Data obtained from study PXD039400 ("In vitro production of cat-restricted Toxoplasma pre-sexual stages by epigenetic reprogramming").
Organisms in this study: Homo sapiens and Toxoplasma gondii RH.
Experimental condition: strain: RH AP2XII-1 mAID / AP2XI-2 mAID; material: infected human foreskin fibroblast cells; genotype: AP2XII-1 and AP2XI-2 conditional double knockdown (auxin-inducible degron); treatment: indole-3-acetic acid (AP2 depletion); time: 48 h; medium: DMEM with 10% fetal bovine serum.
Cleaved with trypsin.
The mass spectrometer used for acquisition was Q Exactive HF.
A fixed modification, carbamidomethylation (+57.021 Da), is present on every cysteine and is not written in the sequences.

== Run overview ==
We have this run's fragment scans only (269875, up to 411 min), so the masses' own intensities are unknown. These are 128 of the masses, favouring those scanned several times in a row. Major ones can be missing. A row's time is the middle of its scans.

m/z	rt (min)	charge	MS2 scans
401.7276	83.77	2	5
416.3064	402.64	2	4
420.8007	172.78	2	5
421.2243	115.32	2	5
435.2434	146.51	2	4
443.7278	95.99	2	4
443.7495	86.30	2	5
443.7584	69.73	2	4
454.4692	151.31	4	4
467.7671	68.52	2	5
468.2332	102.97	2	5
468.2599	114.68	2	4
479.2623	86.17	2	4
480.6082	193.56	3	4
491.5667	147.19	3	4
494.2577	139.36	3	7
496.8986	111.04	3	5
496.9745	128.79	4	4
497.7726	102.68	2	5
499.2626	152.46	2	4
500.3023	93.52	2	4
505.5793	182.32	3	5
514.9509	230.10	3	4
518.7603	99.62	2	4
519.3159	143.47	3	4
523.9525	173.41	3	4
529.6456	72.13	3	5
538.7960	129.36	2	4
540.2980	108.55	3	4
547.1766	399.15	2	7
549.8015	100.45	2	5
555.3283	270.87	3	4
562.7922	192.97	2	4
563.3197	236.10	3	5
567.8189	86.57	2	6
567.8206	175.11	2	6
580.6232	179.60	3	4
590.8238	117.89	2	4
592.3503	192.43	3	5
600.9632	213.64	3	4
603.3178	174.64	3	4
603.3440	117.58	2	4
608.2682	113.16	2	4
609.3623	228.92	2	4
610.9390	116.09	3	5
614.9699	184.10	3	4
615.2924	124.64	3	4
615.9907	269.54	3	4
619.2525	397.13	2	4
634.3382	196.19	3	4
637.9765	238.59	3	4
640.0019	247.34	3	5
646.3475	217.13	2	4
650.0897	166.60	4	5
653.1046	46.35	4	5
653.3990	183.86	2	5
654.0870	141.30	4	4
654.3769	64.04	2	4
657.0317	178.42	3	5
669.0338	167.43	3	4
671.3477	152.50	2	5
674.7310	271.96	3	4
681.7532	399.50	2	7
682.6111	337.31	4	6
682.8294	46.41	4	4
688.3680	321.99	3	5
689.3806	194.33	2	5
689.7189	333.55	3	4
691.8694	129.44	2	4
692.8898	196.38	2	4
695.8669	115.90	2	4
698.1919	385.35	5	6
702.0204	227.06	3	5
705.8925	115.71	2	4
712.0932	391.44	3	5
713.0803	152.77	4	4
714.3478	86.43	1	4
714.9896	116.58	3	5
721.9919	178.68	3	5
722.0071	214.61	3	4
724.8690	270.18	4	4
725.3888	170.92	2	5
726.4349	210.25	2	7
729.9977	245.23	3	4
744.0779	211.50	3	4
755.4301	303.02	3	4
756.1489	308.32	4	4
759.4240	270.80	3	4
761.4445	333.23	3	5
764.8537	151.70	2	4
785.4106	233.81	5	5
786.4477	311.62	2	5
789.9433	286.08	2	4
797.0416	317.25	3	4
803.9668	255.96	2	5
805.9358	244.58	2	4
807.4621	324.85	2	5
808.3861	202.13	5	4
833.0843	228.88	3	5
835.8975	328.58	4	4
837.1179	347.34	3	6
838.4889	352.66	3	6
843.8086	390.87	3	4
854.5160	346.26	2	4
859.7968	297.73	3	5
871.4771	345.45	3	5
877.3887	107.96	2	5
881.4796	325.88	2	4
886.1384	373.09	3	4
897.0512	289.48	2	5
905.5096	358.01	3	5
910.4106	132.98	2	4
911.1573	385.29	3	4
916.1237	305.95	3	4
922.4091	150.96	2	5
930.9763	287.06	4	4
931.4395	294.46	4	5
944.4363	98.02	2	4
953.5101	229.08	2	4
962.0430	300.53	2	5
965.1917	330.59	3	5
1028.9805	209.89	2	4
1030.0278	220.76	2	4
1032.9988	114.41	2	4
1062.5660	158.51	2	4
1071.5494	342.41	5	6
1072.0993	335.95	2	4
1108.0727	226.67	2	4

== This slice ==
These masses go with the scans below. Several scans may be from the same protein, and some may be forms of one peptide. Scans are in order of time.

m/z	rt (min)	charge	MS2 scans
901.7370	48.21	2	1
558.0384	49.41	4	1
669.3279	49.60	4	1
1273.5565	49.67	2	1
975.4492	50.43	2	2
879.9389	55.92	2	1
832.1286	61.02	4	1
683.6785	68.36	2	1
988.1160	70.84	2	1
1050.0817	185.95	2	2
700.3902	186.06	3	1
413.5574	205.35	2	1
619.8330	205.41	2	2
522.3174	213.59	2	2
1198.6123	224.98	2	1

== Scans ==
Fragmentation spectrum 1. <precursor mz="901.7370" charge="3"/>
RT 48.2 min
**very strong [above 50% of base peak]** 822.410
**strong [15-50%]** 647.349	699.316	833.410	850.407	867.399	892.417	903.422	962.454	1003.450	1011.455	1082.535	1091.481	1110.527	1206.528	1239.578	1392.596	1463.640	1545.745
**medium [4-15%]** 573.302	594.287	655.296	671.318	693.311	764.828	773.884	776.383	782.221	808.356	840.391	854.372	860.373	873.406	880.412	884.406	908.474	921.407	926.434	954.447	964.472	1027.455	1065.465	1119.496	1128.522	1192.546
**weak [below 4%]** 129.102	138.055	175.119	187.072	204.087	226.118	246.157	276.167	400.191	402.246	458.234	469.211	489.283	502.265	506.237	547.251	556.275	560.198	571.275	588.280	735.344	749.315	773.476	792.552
Candidates, best first: {"RDGAGNQPASGVEAGEDEEGEGTSGVAR via the M+1 peak": "99%"}
Protein: GYF domain-containing protein (BN1205_105560, B9QRA2, Toxoplasma gondii)
Peak labels:
  175.119 y1
  187.072 int GE
  226.118 int QP
  246.157 y2
  400.191 b4
  402.246 y4
  469.211 b10-NH3²⁺
  489.283 y5
  506.237 b11²⁺
  547.251 b12-NH3²⁺
  573.302 y6-NH3
  647.349 y7
  671.318 a7
  699.316 b7
  776.383 y8
  833.410 y9
  867.399 b9
  954.447 b10
  962.454 y10
  1011.455 b11
  1082.535 a12
  1091.481 y11
  1110.527 b12
  1206.528 y12
  1239.578 b13
  1392.596 y14
  1463.640 y15

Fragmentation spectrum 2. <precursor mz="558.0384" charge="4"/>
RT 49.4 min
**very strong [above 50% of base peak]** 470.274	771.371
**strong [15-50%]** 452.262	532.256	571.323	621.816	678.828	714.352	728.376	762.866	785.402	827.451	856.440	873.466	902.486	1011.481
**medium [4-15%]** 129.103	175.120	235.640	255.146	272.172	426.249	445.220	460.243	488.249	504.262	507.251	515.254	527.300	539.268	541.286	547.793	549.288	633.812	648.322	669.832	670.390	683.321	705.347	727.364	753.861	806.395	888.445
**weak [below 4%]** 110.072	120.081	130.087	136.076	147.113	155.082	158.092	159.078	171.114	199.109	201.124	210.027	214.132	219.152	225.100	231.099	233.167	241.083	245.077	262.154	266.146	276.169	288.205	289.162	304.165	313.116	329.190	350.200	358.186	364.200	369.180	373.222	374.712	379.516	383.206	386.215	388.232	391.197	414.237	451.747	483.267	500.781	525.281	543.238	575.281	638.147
Candidates, best first: {"QPVHSPVGAKEEDANVTPTPR": "90%"}
Protein: GYF domain-containing protein (BN1205_105560, B9QRA2, Toxoplasma gondii)
Peak labels:
  110.072 imm(H)
  158.092 y1-NH3
  171.114 int TP-CO
  175.120 y1
  199.109 int TP
  201.124 int VT
  225.100 int HS
  235.640 y4²⁺
  245.077 int ED
  255.146 y2-NH3
  272.172 y2
  364.200 b7-H2O²⁺
  373.222 y3
  445.220 b4-NH3
  452.262 y4-H2O
  470.274 y4
  532.256 b5-NH3
  549.288 b5
  571.323 y5
  621.816 b12-NH3²⁺
  669.832 y12-H2O²⁺
  670.390 y6
  705.347 y13-H2O²⁺
  714.352 y13²⁺
  728.376 b7-NH3
  771.371 b15-H2O²⁺
  785.402 b8-NH3
  856.440 b9-NH3
  873.466 b9

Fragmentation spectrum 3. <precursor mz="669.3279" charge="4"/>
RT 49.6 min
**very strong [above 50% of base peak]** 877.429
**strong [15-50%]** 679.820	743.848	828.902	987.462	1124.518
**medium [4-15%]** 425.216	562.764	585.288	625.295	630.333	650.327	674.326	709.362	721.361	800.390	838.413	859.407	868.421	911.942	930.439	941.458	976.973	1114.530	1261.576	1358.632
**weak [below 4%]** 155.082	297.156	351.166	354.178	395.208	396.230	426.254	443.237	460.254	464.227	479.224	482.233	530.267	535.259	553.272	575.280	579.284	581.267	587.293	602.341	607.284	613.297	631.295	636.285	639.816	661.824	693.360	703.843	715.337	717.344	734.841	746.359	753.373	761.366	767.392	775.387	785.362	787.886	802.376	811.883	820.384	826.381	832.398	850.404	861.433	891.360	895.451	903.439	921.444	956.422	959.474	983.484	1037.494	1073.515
Candidates, best first: {"EAPAAGAGPAGAPGLGAPHHGAGQSGSGGPGR": "99%"}
Protein: GYF domain-containing protein (BN1205_105560, B9QRA2, Toxoplasma gondii)
Peak labels:
  155.082 int GP
  297.156 int PAAG
  351.166 b4-H2O
  425.216 int PAAGAG
  443.237 y5
  479.224 b6-H2O
  530.267 y6
  562.764 y13²⁺
  585.288 y20³⁺
  587.293 y7
  607.284 b8-H2O
  625.295 b8
  631.295 y14²⁺
  674.326 y8
  679.820 y15²⁺
  715.337 y16²⁺
  734.841 y17-H2O²⁺
  743.848 y17²⁺
  785.362 y9-NH3
  800.390 y18²⁺
  802.376 y9
  820.384 y19-NH3²⁺
  828.902 y19²⁺
  832.398 b11-H2O
  850.404 b11
  859.407 y10
  868.421 y20-H2O²⁺
  877.429 y20²⁺
  903.439 b12-H2O
  921.444 b12
  930.439 y11
  941.458 y22²⁺
  976.973 y23²⁺
  987.462 y12
  1124.518 y13
  1261.576 y14
  1358.632 y15

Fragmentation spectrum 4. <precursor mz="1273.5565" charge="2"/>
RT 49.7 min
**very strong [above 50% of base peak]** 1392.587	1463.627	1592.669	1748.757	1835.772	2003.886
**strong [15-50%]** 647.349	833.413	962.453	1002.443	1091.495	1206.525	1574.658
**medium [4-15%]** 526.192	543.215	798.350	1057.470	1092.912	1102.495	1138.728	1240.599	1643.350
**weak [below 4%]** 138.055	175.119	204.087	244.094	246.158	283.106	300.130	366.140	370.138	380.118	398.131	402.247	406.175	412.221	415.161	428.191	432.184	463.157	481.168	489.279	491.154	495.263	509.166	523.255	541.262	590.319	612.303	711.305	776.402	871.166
Candidates, best first: {"DGAGNQPASGVEAGEDEEGEGTSGVAR": "99%"}
Protein: GYF domain-containing protein (BN1205_105560, B9QRA2, Toxoplasma gondii)
Peak labels:
  175.119 y1
  244.094 b3
  246.158 y2
  283.106 b4-H2O
  300.130 int GNQ
  398.131 b5-NH3
  402.247 y4
  412.221 int PASGV
  415.161 b5
  489.279 y5
  526.192 b6-NH3
  541.262 int PASGVE
  543.215 b6
  590.319 y6
  647.349 y7
  711.305 b8
  798.350 b9
  833.413 y9
  962.453 y10
  1002.443 y21²⁺
  1057.470 y22-H2O²⁺
  1091.495 y11
  1206.525 y12
  1392.587 y14
  1463.627 y15
  1574.658 y16-H2O
  1592.669 y16
  1748.757 y18
  1835.772 y19
  2003.886 y21

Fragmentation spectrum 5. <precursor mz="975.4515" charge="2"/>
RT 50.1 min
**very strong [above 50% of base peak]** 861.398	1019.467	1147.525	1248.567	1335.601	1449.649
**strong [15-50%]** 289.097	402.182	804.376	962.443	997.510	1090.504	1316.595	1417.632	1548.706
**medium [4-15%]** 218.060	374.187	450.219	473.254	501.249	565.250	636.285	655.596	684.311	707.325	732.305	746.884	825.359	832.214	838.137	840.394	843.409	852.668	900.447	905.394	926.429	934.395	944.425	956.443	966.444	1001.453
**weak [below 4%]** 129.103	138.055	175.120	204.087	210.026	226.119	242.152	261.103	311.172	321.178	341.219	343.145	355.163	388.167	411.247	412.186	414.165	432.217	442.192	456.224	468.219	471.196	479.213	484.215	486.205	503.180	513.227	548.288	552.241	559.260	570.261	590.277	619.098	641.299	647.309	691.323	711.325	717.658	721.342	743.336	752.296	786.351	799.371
Candidates, best first: {"CGALVNSTGAGTGPAADESSK": "99%"}
Protein: GYF domain-containing protein (BN1205_105560, B9QRA2, Toxoplasma gondii)
Peak labels:
  129.103 y1-H2O
  218.060 b2
  226.119 int GPA
  242.152 int GAL
  261.103 a3
  289.097 b3
  321.178 y3
  341.219 int GALV
  355.163 int PAAD
  374.187 a4
  402.182 b4
  450.219 y4
  473.254 a5
  501.249 b5
  565.250 y5
  636.285 y6
  684.311 b7-H2O
  707.325 y7
  786.351 b8-NH3
  804.376 y8
  861.398 y9
  944.425 y10-H2O
  962.443 y10
  966.444 prec-H2O²⁺
  1001.453 y11-H2O
  1019.467 y11
  1090.504 y12
  1147.525 y13
  1248.567 y14
  1335.601 y15
  1449.649 y16
  1548.706 y17

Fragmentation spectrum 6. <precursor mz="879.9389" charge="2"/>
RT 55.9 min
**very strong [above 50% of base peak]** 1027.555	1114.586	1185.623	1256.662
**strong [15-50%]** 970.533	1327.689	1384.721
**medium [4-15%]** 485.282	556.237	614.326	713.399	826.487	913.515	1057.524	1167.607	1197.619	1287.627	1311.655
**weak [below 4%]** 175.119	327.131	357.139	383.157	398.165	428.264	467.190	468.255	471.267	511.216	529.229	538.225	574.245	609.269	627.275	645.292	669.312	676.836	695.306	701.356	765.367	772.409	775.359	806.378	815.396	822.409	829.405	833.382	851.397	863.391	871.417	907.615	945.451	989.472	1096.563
Candidates, best first: {"GTSEGAAASGGSLVEGPGVR": "99%"}
Protein: GYF domain-containing protein (BN1205_105560, B9QRA2, Toxoplasma gondii)
Peak labels:
  175.119 y1
  357.139 b4-H2O
  428.264 y4
  468.255 y5-NH3
  485.282 y5
  556.237 b7-H2O
  574.245 b7
  614.326 y6
  627.275 b8-H2O
  645.292 b8
  713.399 y7
  826.487 y8
  871.417 prec-NH3²⁺
  913.515 y9
  970.533 y10
  1027.555 y11
  1096.563 y12-H2O
  1114.586 y12
  1167.607 y13-H2O
  1185.623 y13
  1256.662 y14
  1327.689 y15
  1384.721 y16

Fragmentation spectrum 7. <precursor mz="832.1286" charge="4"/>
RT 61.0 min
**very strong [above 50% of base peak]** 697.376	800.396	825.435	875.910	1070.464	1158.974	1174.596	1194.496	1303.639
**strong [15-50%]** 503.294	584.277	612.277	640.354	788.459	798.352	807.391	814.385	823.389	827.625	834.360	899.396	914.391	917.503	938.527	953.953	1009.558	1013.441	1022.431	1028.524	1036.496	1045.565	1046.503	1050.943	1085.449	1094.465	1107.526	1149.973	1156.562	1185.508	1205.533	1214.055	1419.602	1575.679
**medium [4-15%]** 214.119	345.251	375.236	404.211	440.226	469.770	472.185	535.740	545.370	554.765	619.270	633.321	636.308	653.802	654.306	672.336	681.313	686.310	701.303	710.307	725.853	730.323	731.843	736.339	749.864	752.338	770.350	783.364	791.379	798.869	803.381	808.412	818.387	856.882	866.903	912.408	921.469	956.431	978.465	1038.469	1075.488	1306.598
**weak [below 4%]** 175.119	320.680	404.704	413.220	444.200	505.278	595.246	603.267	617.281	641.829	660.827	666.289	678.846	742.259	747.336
Candidates, best first: {"RPADGDWTGGGYGEGVHDSEGSEALQGHQSLR": "99%"}
Protein: GYF domain-containing protein (BN1205_105560, B9QRA2, Toxoplasma gondii)
Peak labels:
  175.119 y1
  214.119 y5³⁺
  320.680 y5²⁺
  375.236 y3
  404.211 y7-H2O²⁺
  404.704 y7-NH3²⁺
  413.220 y7²⁺
  440.226 b4
  469.770 y8²⁺
  503.294 y4
  505.278 y9²⁺
  535.740 b11²⁺
  584.277 y16³⁺
  595.246 b6-NH3
  612.277 b6
  633.321 y12-NH3²⁺
  636.308 y18³⁺
  640.354 y5
  641.829 y12²⁺
  697.376 y6
  701.303 b14-H2O²⁺
  710.307 b14²⁺
  749.864 y14²⁺
  798.352 b7
  798.869 y15-NH3²⁺
  807.391 y15²⁺
  808.412 y7-NH3
  825.435 y7
  827.625 prec-H2O⁴⁺
  834.360 b25³⁺
  856.882 b17²⁺
  866.903 y16-H2O²⁺
  875.910 y16²⁺
  899.396 b8
  914.391 b18²⁺
  938.527 y8
  953.953 y18²⁺
  956.431 b9
  1009.558 y9
  1013.441 b10
  1022.431 b20²⁺
  1038.469 y20-NH3²⁺
  1050.943 b21²⁺
  1070.464 b11
  1085.449 b22-H2O²⁺
  1094.465 b22²⁺
  1149.973 b23-H2O²⁺
  1158.974 b23²⁺
  1185.508 b24-H2O²⁺
  1194.496 b24²⁺
  1205.533 y24-NH3²⁺
  1214.055 y24²⁺
  1419.602 b14
  1575.679 b16
Probable second peptide in the scan: AAAFEEQENETVVVK [z=2] - y3 345.251, y5 545.370, b6 619.270, b7 747.336, y7 788.459, y10 1174.596, y11 1303.639

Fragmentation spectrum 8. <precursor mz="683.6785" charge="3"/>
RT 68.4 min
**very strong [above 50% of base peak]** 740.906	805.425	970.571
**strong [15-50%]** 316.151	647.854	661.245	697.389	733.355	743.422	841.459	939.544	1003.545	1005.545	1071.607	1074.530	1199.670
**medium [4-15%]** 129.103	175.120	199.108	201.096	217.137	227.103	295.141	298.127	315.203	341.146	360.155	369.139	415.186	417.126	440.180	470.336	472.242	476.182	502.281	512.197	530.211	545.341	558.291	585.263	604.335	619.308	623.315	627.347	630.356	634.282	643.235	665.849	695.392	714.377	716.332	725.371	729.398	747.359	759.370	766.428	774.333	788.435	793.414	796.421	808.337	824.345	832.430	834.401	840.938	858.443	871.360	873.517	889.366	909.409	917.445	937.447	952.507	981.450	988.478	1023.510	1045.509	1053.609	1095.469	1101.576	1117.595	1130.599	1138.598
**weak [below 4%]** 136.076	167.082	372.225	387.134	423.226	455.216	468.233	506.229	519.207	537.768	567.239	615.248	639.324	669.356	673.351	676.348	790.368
Candidates, best first: {"[Gln->pyro-Glu]-QADAAESVSSGGALLHRPGSR": "90%"}
Protein: GYF domain-containing protein (BN1205_105560, B9QRA2, Toxoplasma gondii)
Peak labels:
  175.120 y1
  341.146 a4
  369.139 b4
  440.180 b5
  604.335 y12²⁺
  647.854 y13²⁺
  697.389 y14²⁺
  740.906 y15²⁺
  796.421 y16-H2O²⁺
  805.425 y16²⁺
  824.345 b9-H2O
  832.430 y17-NH3²⁺
  840.938 y17²⁺
Probable second peptide in the scan: MLDDGEIDCPEA [z=2] - y3 316.151, y4 476.182, b7 774.333, b8 889.366

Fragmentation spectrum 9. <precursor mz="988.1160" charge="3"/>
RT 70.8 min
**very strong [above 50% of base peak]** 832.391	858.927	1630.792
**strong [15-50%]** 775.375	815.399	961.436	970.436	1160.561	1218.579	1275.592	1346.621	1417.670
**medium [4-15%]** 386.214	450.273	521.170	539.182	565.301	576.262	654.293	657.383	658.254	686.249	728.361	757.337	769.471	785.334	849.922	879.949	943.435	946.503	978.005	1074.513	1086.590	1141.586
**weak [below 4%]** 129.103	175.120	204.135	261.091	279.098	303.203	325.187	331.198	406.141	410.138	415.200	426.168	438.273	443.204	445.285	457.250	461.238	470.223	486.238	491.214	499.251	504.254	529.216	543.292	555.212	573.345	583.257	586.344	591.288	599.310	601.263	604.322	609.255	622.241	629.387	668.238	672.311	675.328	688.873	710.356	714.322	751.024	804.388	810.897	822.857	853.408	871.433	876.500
Candidates, best first: {"AGGAWGTASDGSGPSGEVAAGGSLEGPSSGGASGR via the M+1 peak": "90%"}
Protein: GYF domain-containing protein (BN1205_105560, B9QRA2, Toxoplasma gondii)
Peak labels:
  175.120 y1
  443.204 b5
  470.223 int PSGEV
  486.238 y6-H2O
  504.254 y6
  583.257 b7-H2O
  591.288 y7
  654.293 b8-H2O
  672.311 b8
  775.375 y9
  832.391 y10
  943.435 y11-H2O
  961.436 y11
  1074.513 y12
  1218.579 y14
  1275.592 y15
  1346.621 y16
  1417.670 y17

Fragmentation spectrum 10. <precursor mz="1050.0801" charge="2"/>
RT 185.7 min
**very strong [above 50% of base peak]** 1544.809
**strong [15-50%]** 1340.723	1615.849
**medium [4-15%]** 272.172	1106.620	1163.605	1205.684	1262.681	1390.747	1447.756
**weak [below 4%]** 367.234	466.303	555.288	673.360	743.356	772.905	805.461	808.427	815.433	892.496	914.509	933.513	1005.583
Candidates, best first: {"VLATVAPGQVTEEQQLLFR": "90%"}
Protein: GYF domain-containing protein (BN1205_105560, B9QRA2, Toxoplasma gondii)
Peak labels:
  367.234 b4-H2O
  466.303 b5-H2O
  772.905 y13²⁺
  808.427 y14²⁺
  933.513 y7
  1163.605 y9
  1262.681 y10
  1390.747 y11
  1447.756 y12
  1544.809 y13
  1615.849 y14

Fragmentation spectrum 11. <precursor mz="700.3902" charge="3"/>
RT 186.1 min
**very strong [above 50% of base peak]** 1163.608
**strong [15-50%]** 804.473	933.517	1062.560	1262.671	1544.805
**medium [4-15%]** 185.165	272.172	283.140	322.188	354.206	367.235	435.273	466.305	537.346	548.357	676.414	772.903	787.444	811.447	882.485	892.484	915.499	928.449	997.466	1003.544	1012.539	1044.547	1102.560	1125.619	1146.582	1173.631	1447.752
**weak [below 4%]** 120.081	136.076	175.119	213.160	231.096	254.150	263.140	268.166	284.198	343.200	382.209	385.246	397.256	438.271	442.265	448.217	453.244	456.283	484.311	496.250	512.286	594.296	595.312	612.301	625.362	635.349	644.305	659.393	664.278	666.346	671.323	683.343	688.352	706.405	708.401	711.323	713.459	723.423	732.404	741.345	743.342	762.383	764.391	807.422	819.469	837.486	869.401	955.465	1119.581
Same neutral mass as scan 10, at another charge and at about the same time. The peaks in common include scan 10's y7, y9, y10, y12, y13 and y13²⁺.
Candidates, best first: {"VLATVAPGQVTEEQQLLFR": "99%"}
Protein: GYF domain-containing protein (BN1205_105560, B9QRA2, Toxoplasma gondii)
Peak labels:
  120.081 imm(F)
  175.119 y1
  185.165 a2
  213.160 b2
  231.096 int TE
  268.166 int VAP
  283.140 int PGQ
  284.198 b3
  322.188 y2
  343.200 int ATVA
  367.235 b4-H2O
  382.209 int PGQV
  385.246 b4
  435.273 y3
  466.305 b5-H2O
  484.311 b5
  548.357 y4
  612.301 int PGQVTE
  659.393 y5-NH3
  676.414 y5
  764.391 y13-NH3²⁺
  772.903 y13²⁺
  787.444 y6-NH3
  804.473 y6
  819.469 b9-H2O
  837.486 b9
  915.499 y7-H2O
  933.517 y7
  1044.547 y8-H2O
  1062.560 y8
  1146.582 y9-NH3
  1163.608 y9
  1262.671 y10
  1447.752 y12
  1544.805 y13

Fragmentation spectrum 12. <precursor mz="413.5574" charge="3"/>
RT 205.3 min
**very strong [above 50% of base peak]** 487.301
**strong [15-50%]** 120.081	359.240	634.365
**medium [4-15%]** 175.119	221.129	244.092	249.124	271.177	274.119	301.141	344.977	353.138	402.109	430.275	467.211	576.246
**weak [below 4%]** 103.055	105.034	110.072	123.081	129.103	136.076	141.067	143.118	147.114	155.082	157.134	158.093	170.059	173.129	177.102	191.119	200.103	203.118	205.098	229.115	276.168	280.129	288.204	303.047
Candidates, best first: {"TFAGDLFGAALR": "99%"}
Protein: GYF domain-containing protein (BN1205_105560, B9QRA2, Toxoplasma gondii)
Peak labels:
  120.081 imm(F)
  158.093 y1-NH3
  175.119 y1
  177.102 int FG-CO
  200.103 int GAA
  205.098 int FG
  221.129 a2
  244.092 int AGD
  249.124 b2
  271.177 y2-NH3
  288.204 y2
  359.240 y3
  430.275 y4
  487.301 y5
  634.365 y6

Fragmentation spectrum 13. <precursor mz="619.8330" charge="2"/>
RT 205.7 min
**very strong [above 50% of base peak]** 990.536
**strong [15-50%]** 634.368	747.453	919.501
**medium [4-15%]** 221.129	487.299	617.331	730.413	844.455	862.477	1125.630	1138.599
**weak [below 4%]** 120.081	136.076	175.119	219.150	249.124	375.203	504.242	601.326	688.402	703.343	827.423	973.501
Same neutral mass as scan 12, in a different charge state and at about the same time. Recurring here: that scan's b2, y1, y5 and y6.
Candidates, best first: {"TFAGDLFGAALR": "99%"}
Protein: GYF domain-containing protein (BN1205_105560, B9QRA2, Toxoplasma gondii)
Peak labels:
  120.081 imm(F)
  175.119 y1
  221.129 a2
  249.124 b2
  487.299 y5
  634.368 y6
  747.453 y7
  862.477 y8
  919.501 y9
  990.536 y10

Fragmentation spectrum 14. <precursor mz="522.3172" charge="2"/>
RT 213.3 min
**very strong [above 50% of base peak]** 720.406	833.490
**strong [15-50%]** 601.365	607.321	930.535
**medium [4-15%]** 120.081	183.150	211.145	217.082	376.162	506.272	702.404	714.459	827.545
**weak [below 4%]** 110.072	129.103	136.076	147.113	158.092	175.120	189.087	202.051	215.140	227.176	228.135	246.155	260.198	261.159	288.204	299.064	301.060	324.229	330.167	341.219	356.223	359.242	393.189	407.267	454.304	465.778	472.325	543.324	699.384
Candidates, best first: {"LPLLTLW[Dioxidation]R": "90%"}
Protein: GYF domain-containing protein (BN1205_105560, B9QRA2, Toxoplasma gondii)
Peak labels:
  158.092 y1-NH3
  175.120 y1
  183.150 a2
  211.145 b2
  215.140 int LT
  227.176 int LL
  324.229 b3
  376.162 y2-NH3
  393.189 y2
  465.778 y7²⁺
  506.272 y3
  607.321 y4
  720.406 y5
  833.490 y6
  930.535 y7

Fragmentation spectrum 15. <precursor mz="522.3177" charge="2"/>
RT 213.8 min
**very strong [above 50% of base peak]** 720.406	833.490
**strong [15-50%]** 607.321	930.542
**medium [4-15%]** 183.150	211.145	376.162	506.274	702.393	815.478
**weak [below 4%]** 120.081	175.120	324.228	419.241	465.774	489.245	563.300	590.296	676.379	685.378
Same precursor as scan 14. Recurring here: scan 14's b3, y1, y3, y4, y5, y6, y7 and y7²⁺.
Candidates, best first: {"LPLLTLW[Dioxidation]R": "90%"}
Protein: GYF domain-containing protein (BN1205_105560, B9QRA2, Toxoplasma gondii)
Peak labels:
  175.120 y1
  183.150 a2
  211.145 b2
  324.228 b3
  376.162 y2-NH3
  465.774 y7²⁺
  489.245 y3-NH3
  506.274 y3
  590.296 y4-NH3
  607.321 y4
  702.393 y5-H2O
  720.406 y5
  815.478 y6-H2O
  833.490 y6
  930.542 y7

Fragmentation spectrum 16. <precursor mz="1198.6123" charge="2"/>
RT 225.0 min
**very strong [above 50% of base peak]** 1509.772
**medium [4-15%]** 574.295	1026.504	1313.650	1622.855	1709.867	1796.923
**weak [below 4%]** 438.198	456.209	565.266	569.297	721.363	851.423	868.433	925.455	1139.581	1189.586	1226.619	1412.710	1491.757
Candidates, best first: {"QTAPTTSSIPVSSLTGFFPGASSR": "99%"}
Protein: GYF domain-containing protein (BN1205_105560, B9QRA2, Toxoplasma gondii)
Peak labels:
  574.295 y6
  721.363 y7
  868.433 y8
  925.455 y9
  1026.504 y10
  1139.581 y11
  1226.619 y12
  1313.650 y13
  1412.710 y14
  1491.757 y15-H2O
  1509.772 y15
  1622.855 y16
  1796.923 y18

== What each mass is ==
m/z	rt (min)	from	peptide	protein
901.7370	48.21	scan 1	RDGAGNQPASGVEAGEDEEGEGTSGVAR via the M+1 peak	GYF domain-containing protein (B9QRA2)
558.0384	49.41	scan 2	QPVHSPVGAKEEDANVTPTPR	GYF domain-containing protein (B9QRA2)
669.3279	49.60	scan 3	EAPAAGAGPAGAPGLGAPHHGAGQSGSGGPGR	GYF domain-containing protein (B9QRA2)
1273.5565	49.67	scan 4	DGAGNQPASGVEAGEDEEGEGTSGVAR	GYF domain-containing protein (B9QRA2)
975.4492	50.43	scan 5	CGALVNSTGAGTGPAADESSK	GYF domain-containing protein (B9QRA2)
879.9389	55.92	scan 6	GTSEGAAASGGSLVEGPGVR	GYF domain-containing protein (B9QRA2)
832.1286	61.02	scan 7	RPADGDWTGGGYGEGVHDSEGSEALQGHQSLR	GYF domain-containing protein (B9QRA2)
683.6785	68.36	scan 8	[Gln->pyro-Glu]-QADAAESVSSGGALLHRPGSR	GYF domain-containing protein (B9QRA2)
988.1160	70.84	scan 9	AGGAWGTASDGSGPSGEVAAGGSLEGPSSGGASGR via the M+1 peak	GYF domain-containing protein (B9QRA2)
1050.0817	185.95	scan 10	VLATVAPGQVTEEQQLLFR	GYF domain-containing protein (B9QRA2)
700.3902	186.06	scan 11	VLATVAPGQVTEEQQLLFR	GYF domain-containing protein (B9QRA2)
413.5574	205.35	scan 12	TFAGDLFGAALR	GYF domain-containing protein (B9QRA2)
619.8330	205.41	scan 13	TFAGDLFGAALR	GYF domain-containing protein (B9QRA2)
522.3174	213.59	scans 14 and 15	LPLLTLW[Dioxidation]R	GYF domain-containing protein (B9QRA2)
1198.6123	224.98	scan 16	QTAPTTSSIPVSSLTGFFPGASSR	GYF domain-containing protein (B9QRA2)

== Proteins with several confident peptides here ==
- Scans 1, 2, 3, 4, 5, 6, 7, 8, 9, 10, 11, 12, 13, 14, 15 and 16: 13 peptides of GYF domain-containing protein (BN1205_105560, B9QRA2, Toxoplasma gondii). These scans cover residues 136-159, 195-229, 255-266, 276-295, 328-335, 348-366, 371-402, 405-436, 584-604, 640-660, 759-779 and 844-871 of its 2331 residues.